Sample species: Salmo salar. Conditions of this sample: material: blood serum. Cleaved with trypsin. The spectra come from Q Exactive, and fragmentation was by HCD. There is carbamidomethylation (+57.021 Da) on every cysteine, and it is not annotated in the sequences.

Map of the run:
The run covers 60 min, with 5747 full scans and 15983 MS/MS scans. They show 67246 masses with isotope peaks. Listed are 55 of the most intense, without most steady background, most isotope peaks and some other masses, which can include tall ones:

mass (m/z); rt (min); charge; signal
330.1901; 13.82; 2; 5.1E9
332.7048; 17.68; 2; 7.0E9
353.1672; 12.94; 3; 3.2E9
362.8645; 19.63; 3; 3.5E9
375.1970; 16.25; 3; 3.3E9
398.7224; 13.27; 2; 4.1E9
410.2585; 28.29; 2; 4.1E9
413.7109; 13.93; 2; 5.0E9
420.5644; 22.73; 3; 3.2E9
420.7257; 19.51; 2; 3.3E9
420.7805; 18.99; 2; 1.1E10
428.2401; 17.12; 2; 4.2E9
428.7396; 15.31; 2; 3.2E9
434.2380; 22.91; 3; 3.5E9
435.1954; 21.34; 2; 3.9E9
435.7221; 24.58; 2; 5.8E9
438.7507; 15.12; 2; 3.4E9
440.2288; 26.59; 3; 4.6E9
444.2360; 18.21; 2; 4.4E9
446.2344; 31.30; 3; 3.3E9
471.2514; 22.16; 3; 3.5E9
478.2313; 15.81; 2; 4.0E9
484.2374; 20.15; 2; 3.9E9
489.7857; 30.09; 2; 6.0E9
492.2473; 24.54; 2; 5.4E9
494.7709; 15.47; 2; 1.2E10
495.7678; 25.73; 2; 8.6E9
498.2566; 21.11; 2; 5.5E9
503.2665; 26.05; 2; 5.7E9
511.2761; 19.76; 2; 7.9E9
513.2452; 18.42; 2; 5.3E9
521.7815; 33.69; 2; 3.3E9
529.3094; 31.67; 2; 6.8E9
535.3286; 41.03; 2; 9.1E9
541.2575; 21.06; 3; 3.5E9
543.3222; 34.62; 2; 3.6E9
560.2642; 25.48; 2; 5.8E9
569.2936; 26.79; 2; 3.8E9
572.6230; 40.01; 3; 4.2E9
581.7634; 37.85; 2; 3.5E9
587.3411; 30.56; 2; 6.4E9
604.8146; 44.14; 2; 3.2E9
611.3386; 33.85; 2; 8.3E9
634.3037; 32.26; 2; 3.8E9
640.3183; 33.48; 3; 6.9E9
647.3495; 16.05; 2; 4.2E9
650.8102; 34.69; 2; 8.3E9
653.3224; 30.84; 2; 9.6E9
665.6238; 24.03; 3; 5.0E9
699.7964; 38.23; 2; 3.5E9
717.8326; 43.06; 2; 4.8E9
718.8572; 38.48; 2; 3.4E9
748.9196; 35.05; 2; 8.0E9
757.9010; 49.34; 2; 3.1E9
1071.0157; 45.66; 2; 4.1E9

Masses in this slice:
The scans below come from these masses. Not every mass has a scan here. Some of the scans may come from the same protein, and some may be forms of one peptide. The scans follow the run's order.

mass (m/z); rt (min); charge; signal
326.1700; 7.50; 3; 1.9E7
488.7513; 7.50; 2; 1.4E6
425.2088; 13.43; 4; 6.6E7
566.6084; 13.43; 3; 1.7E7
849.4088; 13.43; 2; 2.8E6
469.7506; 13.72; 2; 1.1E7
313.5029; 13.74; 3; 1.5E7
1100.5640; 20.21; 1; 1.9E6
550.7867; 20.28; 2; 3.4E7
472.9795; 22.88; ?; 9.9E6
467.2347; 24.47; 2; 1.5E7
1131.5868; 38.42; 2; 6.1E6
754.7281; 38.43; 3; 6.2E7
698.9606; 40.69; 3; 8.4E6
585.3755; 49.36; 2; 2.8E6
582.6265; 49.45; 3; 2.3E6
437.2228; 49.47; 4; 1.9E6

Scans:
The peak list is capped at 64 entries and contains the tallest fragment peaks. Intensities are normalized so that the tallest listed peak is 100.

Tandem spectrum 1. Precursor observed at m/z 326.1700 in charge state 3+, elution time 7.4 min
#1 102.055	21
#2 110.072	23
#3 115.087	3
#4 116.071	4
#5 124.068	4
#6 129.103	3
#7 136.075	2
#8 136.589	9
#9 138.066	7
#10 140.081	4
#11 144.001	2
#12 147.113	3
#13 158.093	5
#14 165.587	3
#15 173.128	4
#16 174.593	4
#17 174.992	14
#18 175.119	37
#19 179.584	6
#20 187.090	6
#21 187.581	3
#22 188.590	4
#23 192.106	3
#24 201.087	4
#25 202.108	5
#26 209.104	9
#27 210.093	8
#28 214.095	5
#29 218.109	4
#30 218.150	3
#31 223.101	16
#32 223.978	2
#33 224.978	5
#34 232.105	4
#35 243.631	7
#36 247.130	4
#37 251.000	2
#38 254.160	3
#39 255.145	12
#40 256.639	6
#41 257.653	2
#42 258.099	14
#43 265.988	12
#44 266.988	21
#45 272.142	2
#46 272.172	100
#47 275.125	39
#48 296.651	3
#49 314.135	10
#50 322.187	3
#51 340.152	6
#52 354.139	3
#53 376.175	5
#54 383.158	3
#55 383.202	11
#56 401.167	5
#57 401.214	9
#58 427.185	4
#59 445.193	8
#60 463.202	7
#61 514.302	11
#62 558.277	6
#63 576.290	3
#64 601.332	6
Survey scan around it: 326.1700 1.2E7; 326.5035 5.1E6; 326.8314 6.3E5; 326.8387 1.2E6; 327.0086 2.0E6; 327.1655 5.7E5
Peaks accounted for:
E immonium	102.06
H immonium	110.07
y2++	136.59
b2++	138.07
y1-NH3	158.09
y1	175.12
b3-H2O++	179.58
b3++	188.59
y3-H2O++	192.11
b4-H2O++	223.10
b4++	232.11
a2	247.13
y2-H2O	254.16
y2-NH3	255.15
y4++	257.65
y2	272.17
b2	275.13
b3	376.18
y3-H2O	383.20
y3	401.21
b4-H2O	445.19
b4	463.20
y4	514.30
b5-H2O	558.28
b5	576.29
y5	601.33
Peptide call: HHTSLEPR (confidence 0.99)

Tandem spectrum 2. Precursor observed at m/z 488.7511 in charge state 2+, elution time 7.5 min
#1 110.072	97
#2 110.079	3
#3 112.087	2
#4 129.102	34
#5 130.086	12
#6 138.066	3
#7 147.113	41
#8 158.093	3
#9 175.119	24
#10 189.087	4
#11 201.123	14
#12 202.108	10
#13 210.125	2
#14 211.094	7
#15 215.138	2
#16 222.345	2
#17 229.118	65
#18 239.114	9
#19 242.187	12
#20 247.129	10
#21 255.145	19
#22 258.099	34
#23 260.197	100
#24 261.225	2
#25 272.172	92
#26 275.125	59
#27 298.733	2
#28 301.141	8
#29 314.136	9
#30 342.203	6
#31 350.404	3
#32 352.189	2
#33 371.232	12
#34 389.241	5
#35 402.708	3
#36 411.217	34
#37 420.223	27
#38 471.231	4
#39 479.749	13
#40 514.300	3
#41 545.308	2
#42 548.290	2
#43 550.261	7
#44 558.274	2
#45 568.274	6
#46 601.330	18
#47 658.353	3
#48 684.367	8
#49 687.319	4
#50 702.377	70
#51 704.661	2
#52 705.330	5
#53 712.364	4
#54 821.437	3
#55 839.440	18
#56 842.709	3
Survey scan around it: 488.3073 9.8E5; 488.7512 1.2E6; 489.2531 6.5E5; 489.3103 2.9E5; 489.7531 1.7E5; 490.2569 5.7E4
Same neutral mass as scan 1, at another charge and at about the same time. The peaks in common include that scan's b2, y1, y2, y4 and y5.
Peaks accounted for:
H immonium	110.07
R-NH3 immonium	112.09
y1-NH3	158.09
y1	175.12
TS internal	189.09
SL internal	201.12
HT internal	239.11
a2	247.13
y2-NH3	255.15
y2	272.17
b2	275.13
y7-H2O++	411.22
y7++	420.22
prec-H2O++	479.75
y4	514.30
b5-H2O	558.27
y5	601.33
y6-H2O	684.37
b6-H2O	687.32
y6	702.38
b6	705.33
y7	839.44
Peptide call: HHTSLEPR (confidence 0.99)

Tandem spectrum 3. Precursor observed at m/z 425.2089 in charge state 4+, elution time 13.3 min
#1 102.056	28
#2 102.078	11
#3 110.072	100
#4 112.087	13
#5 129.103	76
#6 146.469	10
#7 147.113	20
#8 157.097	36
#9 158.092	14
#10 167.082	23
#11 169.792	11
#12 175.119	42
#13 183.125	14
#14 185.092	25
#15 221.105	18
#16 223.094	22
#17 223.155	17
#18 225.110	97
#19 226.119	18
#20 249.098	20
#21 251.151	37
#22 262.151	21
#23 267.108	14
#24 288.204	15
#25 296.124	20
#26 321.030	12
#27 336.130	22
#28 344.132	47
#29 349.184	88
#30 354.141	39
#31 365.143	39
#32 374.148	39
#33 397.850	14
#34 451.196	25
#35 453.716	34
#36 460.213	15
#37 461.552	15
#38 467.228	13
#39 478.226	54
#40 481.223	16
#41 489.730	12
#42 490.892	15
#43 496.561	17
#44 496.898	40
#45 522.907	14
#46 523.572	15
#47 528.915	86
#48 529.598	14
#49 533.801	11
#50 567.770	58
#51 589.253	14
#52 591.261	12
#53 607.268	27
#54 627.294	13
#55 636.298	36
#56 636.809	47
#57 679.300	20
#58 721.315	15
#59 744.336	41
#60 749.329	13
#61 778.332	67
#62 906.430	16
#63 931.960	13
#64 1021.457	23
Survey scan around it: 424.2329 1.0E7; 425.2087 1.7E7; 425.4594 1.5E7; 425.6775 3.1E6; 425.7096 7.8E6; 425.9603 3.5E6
Peaks accounted for:
E immonium	102.06
H immonium	110.07
R-NH3 immonium	112.09
PS-CO internal	157.10
y1-NH3	158.09
PS-H2O internal	167.08
y1	175.12
PS internal	185.09
HL-CO internal	223.16
EH-H2O internal	249.10
HL internal	251.15
y2	262.15
EH internal	267.11
SEH-H2O internal	336.13
y3	349.18
SEH internal	354.14
PSEH internal	451.20
y8++	453.72
y4-H2O	460.21
SEHL internal	467.23
y4	478.23
y13+++	496.56
y14+++	528.92
y10++	567.77
y5-H2O	589.25
y5	607.27
y11-H2O++	627.29
y11++	636.30
PSEHLD internal	679.30
y6	721.32
y13++	744.34
y7	778.33
y8	906.43
y9	1021.46
Peptide call: LPSEHLDKGNEESSR (confidence 0.99)

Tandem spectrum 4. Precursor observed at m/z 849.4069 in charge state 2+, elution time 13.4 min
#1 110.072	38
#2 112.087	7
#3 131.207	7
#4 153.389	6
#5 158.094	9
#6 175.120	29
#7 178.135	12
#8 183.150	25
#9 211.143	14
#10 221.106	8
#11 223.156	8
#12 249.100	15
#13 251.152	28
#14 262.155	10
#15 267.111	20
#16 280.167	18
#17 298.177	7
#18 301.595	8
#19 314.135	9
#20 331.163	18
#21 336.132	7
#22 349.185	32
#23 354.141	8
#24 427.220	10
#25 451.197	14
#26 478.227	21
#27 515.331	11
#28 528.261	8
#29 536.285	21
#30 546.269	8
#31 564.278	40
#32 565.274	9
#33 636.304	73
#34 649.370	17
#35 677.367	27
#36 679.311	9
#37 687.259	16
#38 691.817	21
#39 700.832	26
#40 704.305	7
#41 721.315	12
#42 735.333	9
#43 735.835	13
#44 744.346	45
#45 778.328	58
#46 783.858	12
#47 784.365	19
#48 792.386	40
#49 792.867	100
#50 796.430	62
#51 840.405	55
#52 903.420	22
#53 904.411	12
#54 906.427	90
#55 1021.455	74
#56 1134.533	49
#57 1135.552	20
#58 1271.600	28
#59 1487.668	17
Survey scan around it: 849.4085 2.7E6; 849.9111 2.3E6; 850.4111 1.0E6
Same neutral mass as scan 3, in a different charge state and at about the same time. Recurring here: scan 3's y3, y4, y6, y7, y8, y9, y11++ and y13++.
Peaks accounted for:
H immonium	110.07
R-NH3 immonium	112.09
y1-NH3	158.09
y1	175.12
a2	183.15
b2	211.14
HL-CO internal	223.16
EH-H2O internal	249.10
HL internal	251.15
y2	262.16
EH internal	267.11
b3-H2O	280.17
b3	298.18
PSE internal	314.14
SEH-H2O internal	336.13
y3	349.19
SEH internal	354.14
b4	427.22
PSEH internal	451.20
y4	478.23
a5	536.29
b10++	546.27
b5	564.28
y11++	636.30
a6	649.37
b6	677.37
PSEHLD internal	679.31
y12-H2O++	691.82
y12++	700.83
y6	721.32
y13-H2O++	735.33
y13-NH3++	735.84
y13++	744.35
y7	778.33
y14-H2O++	783.86
y14-NH3++	784.37
b7	792.39
y14++	792.87
prec-H2O++	840.41
y8	906.43
y9	1021.46
y10	1134.53
y11	1271.60
y13	1487.67
Peptide call: LPSEHLDKGNEESSR (confidence 0.99)

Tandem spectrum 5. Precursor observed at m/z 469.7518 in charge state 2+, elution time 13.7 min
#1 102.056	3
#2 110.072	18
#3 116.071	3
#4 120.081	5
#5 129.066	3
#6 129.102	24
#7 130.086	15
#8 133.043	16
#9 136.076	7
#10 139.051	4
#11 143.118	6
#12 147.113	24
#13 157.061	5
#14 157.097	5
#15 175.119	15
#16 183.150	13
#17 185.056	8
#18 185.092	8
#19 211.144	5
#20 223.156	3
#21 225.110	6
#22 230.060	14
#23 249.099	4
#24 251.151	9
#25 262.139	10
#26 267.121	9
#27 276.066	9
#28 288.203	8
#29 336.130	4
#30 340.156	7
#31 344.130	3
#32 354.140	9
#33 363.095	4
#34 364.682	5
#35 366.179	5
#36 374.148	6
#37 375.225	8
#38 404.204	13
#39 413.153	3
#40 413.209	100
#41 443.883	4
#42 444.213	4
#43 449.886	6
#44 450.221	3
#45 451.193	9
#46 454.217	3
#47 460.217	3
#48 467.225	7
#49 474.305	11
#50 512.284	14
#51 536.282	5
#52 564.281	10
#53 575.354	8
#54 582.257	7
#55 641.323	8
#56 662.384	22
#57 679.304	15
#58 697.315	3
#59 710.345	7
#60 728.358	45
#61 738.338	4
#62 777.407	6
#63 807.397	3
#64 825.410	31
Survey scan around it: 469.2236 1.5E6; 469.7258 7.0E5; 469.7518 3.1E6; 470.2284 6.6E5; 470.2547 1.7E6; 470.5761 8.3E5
Compared with scan 4, the neutral mass is about 759.31 Da lighter. Shared peaks include that scan's b2 and b5. Shifted by that mass: scan 4's y8 to 147.11 (y1 here), y9 to 262.14 (y2 here), y10 to 375.23 (y3 here), y11 to 512.28 (y4 here), y13 to 728.36 (y6 here).
Peaks accounted for:
E immonium	102.06
H immonium	110.07
y1-H2O	129.10
y1-NH3	130.09
y1	147.11
PS-CO internal	157.10
a2	183.15
PS internal	185.09
b2	211.14
HL-CO internal	223.16
HL internal	251.15
y2	262.14
SEH-H2O internal	336.13
SEH internal	354.14
y6++	364.68
HLD internal	366.18
y3	375.23
y7-H2O++	404.20
y7++	413.21
PSEH internal	451.19
SEHL internal	467.23
y4	512.28
a5	536.28
b5	564.28
y5	641.32
PSEHLD internal	679.30
y6-H2O	710.35
y6	728.36
y7-H2O	807.40
y7	825.41
Peptide call: LPSEHLDK (confidence 0.99)

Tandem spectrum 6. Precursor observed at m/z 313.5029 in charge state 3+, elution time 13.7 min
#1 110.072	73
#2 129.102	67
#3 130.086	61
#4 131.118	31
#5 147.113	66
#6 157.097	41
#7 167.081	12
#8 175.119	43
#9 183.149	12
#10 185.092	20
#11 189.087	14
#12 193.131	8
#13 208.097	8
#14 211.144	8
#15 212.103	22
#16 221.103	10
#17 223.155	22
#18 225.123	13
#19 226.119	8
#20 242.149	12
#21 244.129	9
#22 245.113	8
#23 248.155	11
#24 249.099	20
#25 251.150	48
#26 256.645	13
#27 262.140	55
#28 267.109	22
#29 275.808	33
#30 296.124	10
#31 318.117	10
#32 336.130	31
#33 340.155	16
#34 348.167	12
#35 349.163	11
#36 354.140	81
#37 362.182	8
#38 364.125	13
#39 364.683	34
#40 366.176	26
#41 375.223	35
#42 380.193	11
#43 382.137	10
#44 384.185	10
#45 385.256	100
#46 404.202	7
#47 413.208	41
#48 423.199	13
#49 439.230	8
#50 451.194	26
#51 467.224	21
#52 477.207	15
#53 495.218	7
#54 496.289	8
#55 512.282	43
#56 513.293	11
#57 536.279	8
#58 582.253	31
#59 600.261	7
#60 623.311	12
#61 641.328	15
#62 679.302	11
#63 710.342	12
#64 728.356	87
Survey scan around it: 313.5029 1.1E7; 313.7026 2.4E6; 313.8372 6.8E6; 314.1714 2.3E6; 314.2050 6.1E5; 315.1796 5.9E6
The same neutral mass as scan 5, at another charge and at about the same time. Shared peaks include scan 5's y1, y2, y3, y4, y5, y6, y6++ and y7++.
Peaks accounted for:
H immonium	110.07
y1-H2O	129.10
y1-NH3	130.09
y1	147.11
a2	183.15
b2-H2O	193.13
b2	211.14
y2-H2O	244.13
y2-NH3	245.11
y4++	256.65
y2	262.14
y7+++	275.81
SEH-H2O internal	336.13
SEH internal	354.14
EHL-H2O internal	362.18
y6++	364.68
HLD internal	366.18
y3	375.22
EHL internal	380.19
y7-H2O++	404.20
y7++	413.21
PSEH internal	451.19
SEHL internal	467.22
EHLD internal	495.22
y4	512.28
y5-H2O	623.31
y5	641.33
PSEHLD internal	679.30
y6-H2O	710.34
y6	728.36
Peptide call: LPSEHLDK (confidence 0.99)

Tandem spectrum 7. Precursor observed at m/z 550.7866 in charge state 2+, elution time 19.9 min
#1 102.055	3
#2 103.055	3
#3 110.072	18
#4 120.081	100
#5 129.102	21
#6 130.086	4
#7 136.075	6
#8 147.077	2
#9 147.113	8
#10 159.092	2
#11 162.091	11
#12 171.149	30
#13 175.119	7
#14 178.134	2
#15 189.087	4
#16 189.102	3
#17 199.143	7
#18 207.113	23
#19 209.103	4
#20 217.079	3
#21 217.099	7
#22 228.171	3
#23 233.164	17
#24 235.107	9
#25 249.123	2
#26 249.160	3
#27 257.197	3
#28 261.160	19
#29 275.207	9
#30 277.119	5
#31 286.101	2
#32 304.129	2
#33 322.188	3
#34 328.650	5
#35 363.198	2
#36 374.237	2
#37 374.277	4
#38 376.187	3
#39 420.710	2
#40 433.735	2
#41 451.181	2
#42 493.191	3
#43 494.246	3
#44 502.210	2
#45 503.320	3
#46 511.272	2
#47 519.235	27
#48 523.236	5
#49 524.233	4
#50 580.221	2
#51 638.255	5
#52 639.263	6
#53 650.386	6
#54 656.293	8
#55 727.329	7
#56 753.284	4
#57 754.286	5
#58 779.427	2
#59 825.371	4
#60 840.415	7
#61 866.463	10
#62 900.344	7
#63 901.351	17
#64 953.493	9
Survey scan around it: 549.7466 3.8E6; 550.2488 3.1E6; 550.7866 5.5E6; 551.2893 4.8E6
Peaks accounted for:
E immonium	102.06
F immonium	120.08
y1-H2O	129.10
y1-NH3	130.09
y1	147.11
a2	207.11
b2-H2O	217.10
b2	235.11
y2-H2O	257.20
y2	275.21
b3-H2O	304.13
y3	374.28
FEV internal	376.19
y7++	433.74
b4	451.18
SEFE internal	493.19
y4	503.32
y5	650.39
y6	779.43
y7	866.46
y8	953.49
Peptide call: FSSEFEVKK (confidence 0.99)
Likely co-fragmented peptide: LFLAHPSCR/2 at m/z 550.79, with y1 175.12, b2 261.16, y4 519.24, y5 656.29, y6 727.33, y7 840.42

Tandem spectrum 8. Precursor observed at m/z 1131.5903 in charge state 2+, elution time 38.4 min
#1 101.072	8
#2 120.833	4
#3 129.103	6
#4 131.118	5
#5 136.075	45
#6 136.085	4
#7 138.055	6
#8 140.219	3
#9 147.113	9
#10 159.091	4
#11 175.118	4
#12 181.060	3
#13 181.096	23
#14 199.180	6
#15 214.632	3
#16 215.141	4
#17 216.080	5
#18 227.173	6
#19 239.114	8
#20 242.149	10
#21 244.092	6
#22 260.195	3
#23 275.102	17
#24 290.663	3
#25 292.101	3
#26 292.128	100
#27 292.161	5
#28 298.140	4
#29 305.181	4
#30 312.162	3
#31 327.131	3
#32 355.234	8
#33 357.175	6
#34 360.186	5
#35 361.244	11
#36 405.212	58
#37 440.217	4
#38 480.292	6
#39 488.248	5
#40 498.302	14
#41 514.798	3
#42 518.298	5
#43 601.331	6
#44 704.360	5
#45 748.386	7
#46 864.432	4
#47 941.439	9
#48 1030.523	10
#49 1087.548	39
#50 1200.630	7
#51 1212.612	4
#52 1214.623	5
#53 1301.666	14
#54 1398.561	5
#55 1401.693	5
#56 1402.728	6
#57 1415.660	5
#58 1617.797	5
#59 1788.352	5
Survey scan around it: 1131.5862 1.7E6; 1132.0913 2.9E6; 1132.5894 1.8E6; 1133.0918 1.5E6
Peaks accounted for:
Q immonium	101.07
y1-H2O	129.10
Y immonium	136.08
y1	147.11
LL-CO internal	199.18
TL internal	215.14
LL internal	227.17
HT internal	239.11
QL internal	242.15
QD internal	244.09
y2	260.20
b2-NH3	275.10
b2	292.13
QLL internal	355.23
LQD internal	357.18
y3	361.24
b3	405.21
y4-H2O	480.29
y4	498.30
b4	518.30
y6	748.39
y16-NH3++	864.43
y9	1030.52
y10	1087.55
y11	1200.63
b11-H2O	1214.62
y12	1301.67
Peptide call: YQLLQDTVTLGPANSYHTLK (confidence 0.99)

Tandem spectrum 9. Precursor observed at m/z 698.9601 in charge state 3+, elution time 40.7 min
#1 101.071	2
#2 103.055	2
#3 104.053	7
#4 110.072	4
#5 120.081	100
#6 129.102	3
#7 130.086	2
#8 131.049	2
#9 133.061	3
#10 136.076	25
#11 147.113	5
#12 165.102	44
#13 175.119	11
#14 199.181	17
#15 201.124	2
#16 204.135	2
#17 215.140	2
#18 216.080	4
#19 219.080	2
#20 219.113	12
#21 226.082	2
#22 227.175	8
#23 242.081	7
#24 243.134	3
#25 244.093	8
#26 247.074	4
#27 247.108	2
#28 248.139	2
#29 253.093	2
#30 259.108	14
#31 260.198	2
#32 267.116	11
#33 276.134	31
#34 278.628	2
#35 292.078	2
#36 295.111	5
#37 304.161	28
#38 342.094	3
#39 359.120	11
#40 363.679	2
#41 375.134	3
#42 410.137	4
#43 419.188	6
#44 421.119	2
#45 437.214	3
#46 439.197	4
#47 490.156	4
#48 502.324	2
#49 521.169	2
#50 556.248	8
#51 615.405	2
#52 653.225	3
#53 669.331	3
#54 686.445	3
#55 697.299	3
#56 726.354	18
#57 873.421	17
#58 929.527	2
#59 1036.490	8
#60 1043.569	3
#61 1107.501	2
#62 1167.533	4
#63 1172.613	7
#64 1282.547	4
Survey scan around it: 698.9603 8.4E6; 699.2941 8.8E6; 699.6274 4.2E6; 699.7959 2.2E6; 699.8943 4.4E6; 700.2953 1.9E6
Peaks accounted for:
Q immonium	101.07
M immonium	104.05
H immonium	110.07
F immonium	120.08
Y immonium	136.08
y1	175.12
MD-CO internal	219.08
DQ internal	244.09
MD internal	247.07
a2	248.14
HD internal	253.09
b2-NH3	259.11
YM-CO internal	267.12
b2	276.13
y4++	278.63
YM internal	295.11
y2	304.16
DQD internal	359.12
y6++	363.68
MDQ internal	375.13
YMD internal	410.14
y3	419.19
y7++	437.21
b3	439.20
MDQD internal	490.16
y4	556.25
y5	669.33
y11-NH3++	697.30
y6	726.35
y7	873.42
y8	1036.49
y9	1167.53
y10	1282.55
Peptide call: FQYMDQDMYFGLHDER (confidence 0.99)

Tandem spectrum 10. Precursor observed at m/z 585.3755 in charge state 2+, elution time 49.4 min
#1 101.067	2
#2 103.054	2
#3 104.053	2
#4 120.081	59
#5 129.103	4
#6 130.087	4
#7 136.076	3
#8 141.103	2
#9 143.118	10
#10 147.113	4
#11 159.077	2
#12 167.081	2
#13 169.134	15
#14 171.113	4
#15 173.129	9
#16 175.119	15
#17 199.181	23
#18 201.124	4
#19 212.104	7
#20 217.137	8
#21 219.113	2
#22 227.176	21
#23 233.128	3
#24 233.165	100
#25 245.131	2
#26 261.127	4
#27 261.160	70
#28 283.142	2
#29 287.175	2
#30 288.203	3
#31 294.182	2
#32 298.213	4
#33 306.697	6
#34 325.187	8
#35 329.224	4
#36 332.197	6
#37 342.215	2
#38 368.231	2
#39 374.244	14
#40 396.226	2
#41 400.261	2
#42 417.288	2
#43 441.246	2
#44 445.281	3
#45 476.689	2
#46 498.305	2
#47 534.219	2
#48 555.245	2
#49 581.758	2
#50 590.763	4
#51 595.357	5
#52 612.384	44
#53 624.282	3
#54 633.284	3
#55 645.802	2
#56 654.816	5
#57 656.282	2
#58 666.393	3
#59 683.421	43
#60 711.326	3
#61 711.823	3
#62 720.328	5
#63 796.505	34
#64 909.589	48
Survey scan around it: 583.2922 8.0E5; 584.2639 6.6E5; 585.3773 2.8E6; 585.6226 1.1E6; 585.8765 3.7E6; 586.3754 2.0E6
Peaks accounted for:
F immonium	120.08
y1	175.12
IL-CO internal	199.18
PN internal	212.10
IL internal	227.18
a2	233.17
b2	261.16
APN internal	283.14
y2	288.20
LLA internal	298.21
y5++	306.70
PNI internal	325.19
y6++	342.22
b3	374.24
LAPN internal	396.23
y4-NH3	498.31
y5-NH3	595.36
y5	612.38
y6-NH3	666.39
y6	683.42
y7	796.51
y8	909.59
Peptide call: FILLAPNILR (confidence 0.99)

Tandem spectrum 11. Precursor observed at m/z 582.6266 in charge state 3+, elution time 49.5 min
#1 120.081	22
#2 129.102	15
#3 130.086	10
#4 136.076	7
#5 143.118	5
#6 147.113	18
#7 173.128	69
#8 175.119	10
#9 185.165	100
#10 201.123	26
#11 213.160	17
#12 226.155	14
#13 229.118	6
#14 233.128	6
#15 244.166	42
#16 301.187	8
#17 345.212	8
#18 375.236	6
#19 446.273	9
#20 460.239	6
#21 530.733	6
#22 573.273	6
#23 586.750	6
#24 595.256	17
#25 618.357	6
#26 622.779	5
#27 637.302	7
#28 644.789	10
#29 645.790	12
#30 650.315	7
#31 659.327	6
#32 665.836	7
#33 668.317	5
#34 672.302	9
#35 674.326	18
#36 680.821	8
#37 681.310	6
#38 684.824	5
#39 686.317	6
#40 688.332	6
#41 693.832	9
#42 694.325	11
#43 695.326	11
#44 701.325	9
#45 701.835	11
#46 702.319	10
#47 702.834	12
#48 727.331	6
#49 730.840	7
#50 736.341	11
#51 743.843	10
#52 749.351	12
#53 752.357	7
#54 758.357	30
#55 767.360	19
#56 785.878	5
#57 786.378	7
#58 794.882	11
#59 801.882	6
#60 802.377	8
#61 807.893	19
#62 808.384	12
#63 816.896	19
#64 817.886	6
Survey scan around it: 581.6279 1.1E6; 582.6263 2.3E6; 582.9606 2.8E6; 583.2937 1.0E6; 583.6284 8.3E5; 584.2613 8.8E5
Peaks accounted for:
F immonium	120.08
y1-H2O	129.10
y1-NH3	130.09
Y immonium	136.08
y1	147.11
LS-CO internal	173.13
a2	185.17
LS internal	201.12
b2	213.16
y2-H2O	226.16
VE internal	229.12
y2	244.17
y3	345.21
y11-H2O++	650.32
y11++	659.33
y12-H2O++	693.83
y12-NH3++	694.33
y12++	702.83
y13-H2O++	758.36
y13++	767.36
y14-H2O++	807.89
y14-NH3++	808.38
y14++	816.90
Peptide call: IVESPYVLSFIDTPK plus a calcium ion in place of two protons (+37.947 Da), site not determined (confidence 0.90)

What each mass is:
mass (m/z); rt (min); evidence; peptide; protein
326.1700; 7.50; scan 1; HHTSLEPR; Venom factor isoform X1 (A0ABM3DZ83)
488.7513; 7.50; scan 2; HHTSLEPR; Venom factor isoform X1 (A0ABM3DZ83)
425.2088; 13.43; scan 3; LPSEHLDKGNEESSR; Venom factor isoform X1 (A0ABM3DZ83)
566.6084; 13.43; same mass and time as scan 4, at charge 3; LPSEHLDKGNEESSR; Venom factor isoform X1 (A0ABM3DZ83)
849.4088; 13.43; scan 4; LPSEHLDKGNEESSR; Venom factor isoform X1 (A0ABM3DZ83)
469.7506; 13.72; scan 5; LPSEHLDK; Venom factor isoform X1 (A0ABM3DZ83)
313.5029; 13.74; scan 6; LPSEHLDK; Venom factor isoform X1 (A0ABM3DZ83)
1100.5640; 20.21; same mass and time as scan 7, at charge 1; FSSEFEVKK; Venom factor isoform X1 (A0ABM3DZ83)
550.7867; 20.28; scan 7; FSSEFEVKK; Venom factor isoform X1 (A0ABM3DZ83)
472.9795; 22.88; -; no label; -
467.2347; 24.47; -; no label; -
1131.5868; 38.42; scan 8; YQLLQDTVTLGPANSYHTLK; Venom factor isoform X1 (A0ABM3DZ83)
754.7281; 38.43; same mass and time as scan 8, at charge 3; YQLLQDTVTLGPANSYHTLK; Venom factor isoform X1 (A0ABM3DZ83)
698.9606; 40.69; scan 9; FQYMDQDMYFGLHDER; Venom factor isoform X1 (A0ABM3DZ83)
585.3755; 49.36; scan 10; FILLAPNILR; Venom factor isoform X1 (A0ABM3DZ83)
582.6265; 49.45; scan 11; IVESPYVLSFIDTPK with a calcium ion in place of two protons (+37.947 Da) (unlocalised); Venom factor isoform X1 (A0ABM3DZ83)
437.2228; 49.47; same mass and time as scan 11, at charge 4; IVESPYVLSFIDTPK with a calcium ion in place of two protons (+37.947 Da) (unlocalised); Venom factor isoform X1 (A0ABM3DZ83)

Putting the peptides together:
- Scans 1, 2, 3, 4, 5, 6, 7, 8, 9, 10 and 11: 8 peptides of Venom factor isoform X1 (LOC106592053, A0ABM3DZ83). These scans cover residues 41-56, 60-77, 109-128, 132-146, 262-270 and 387-401 of its 1774 residues.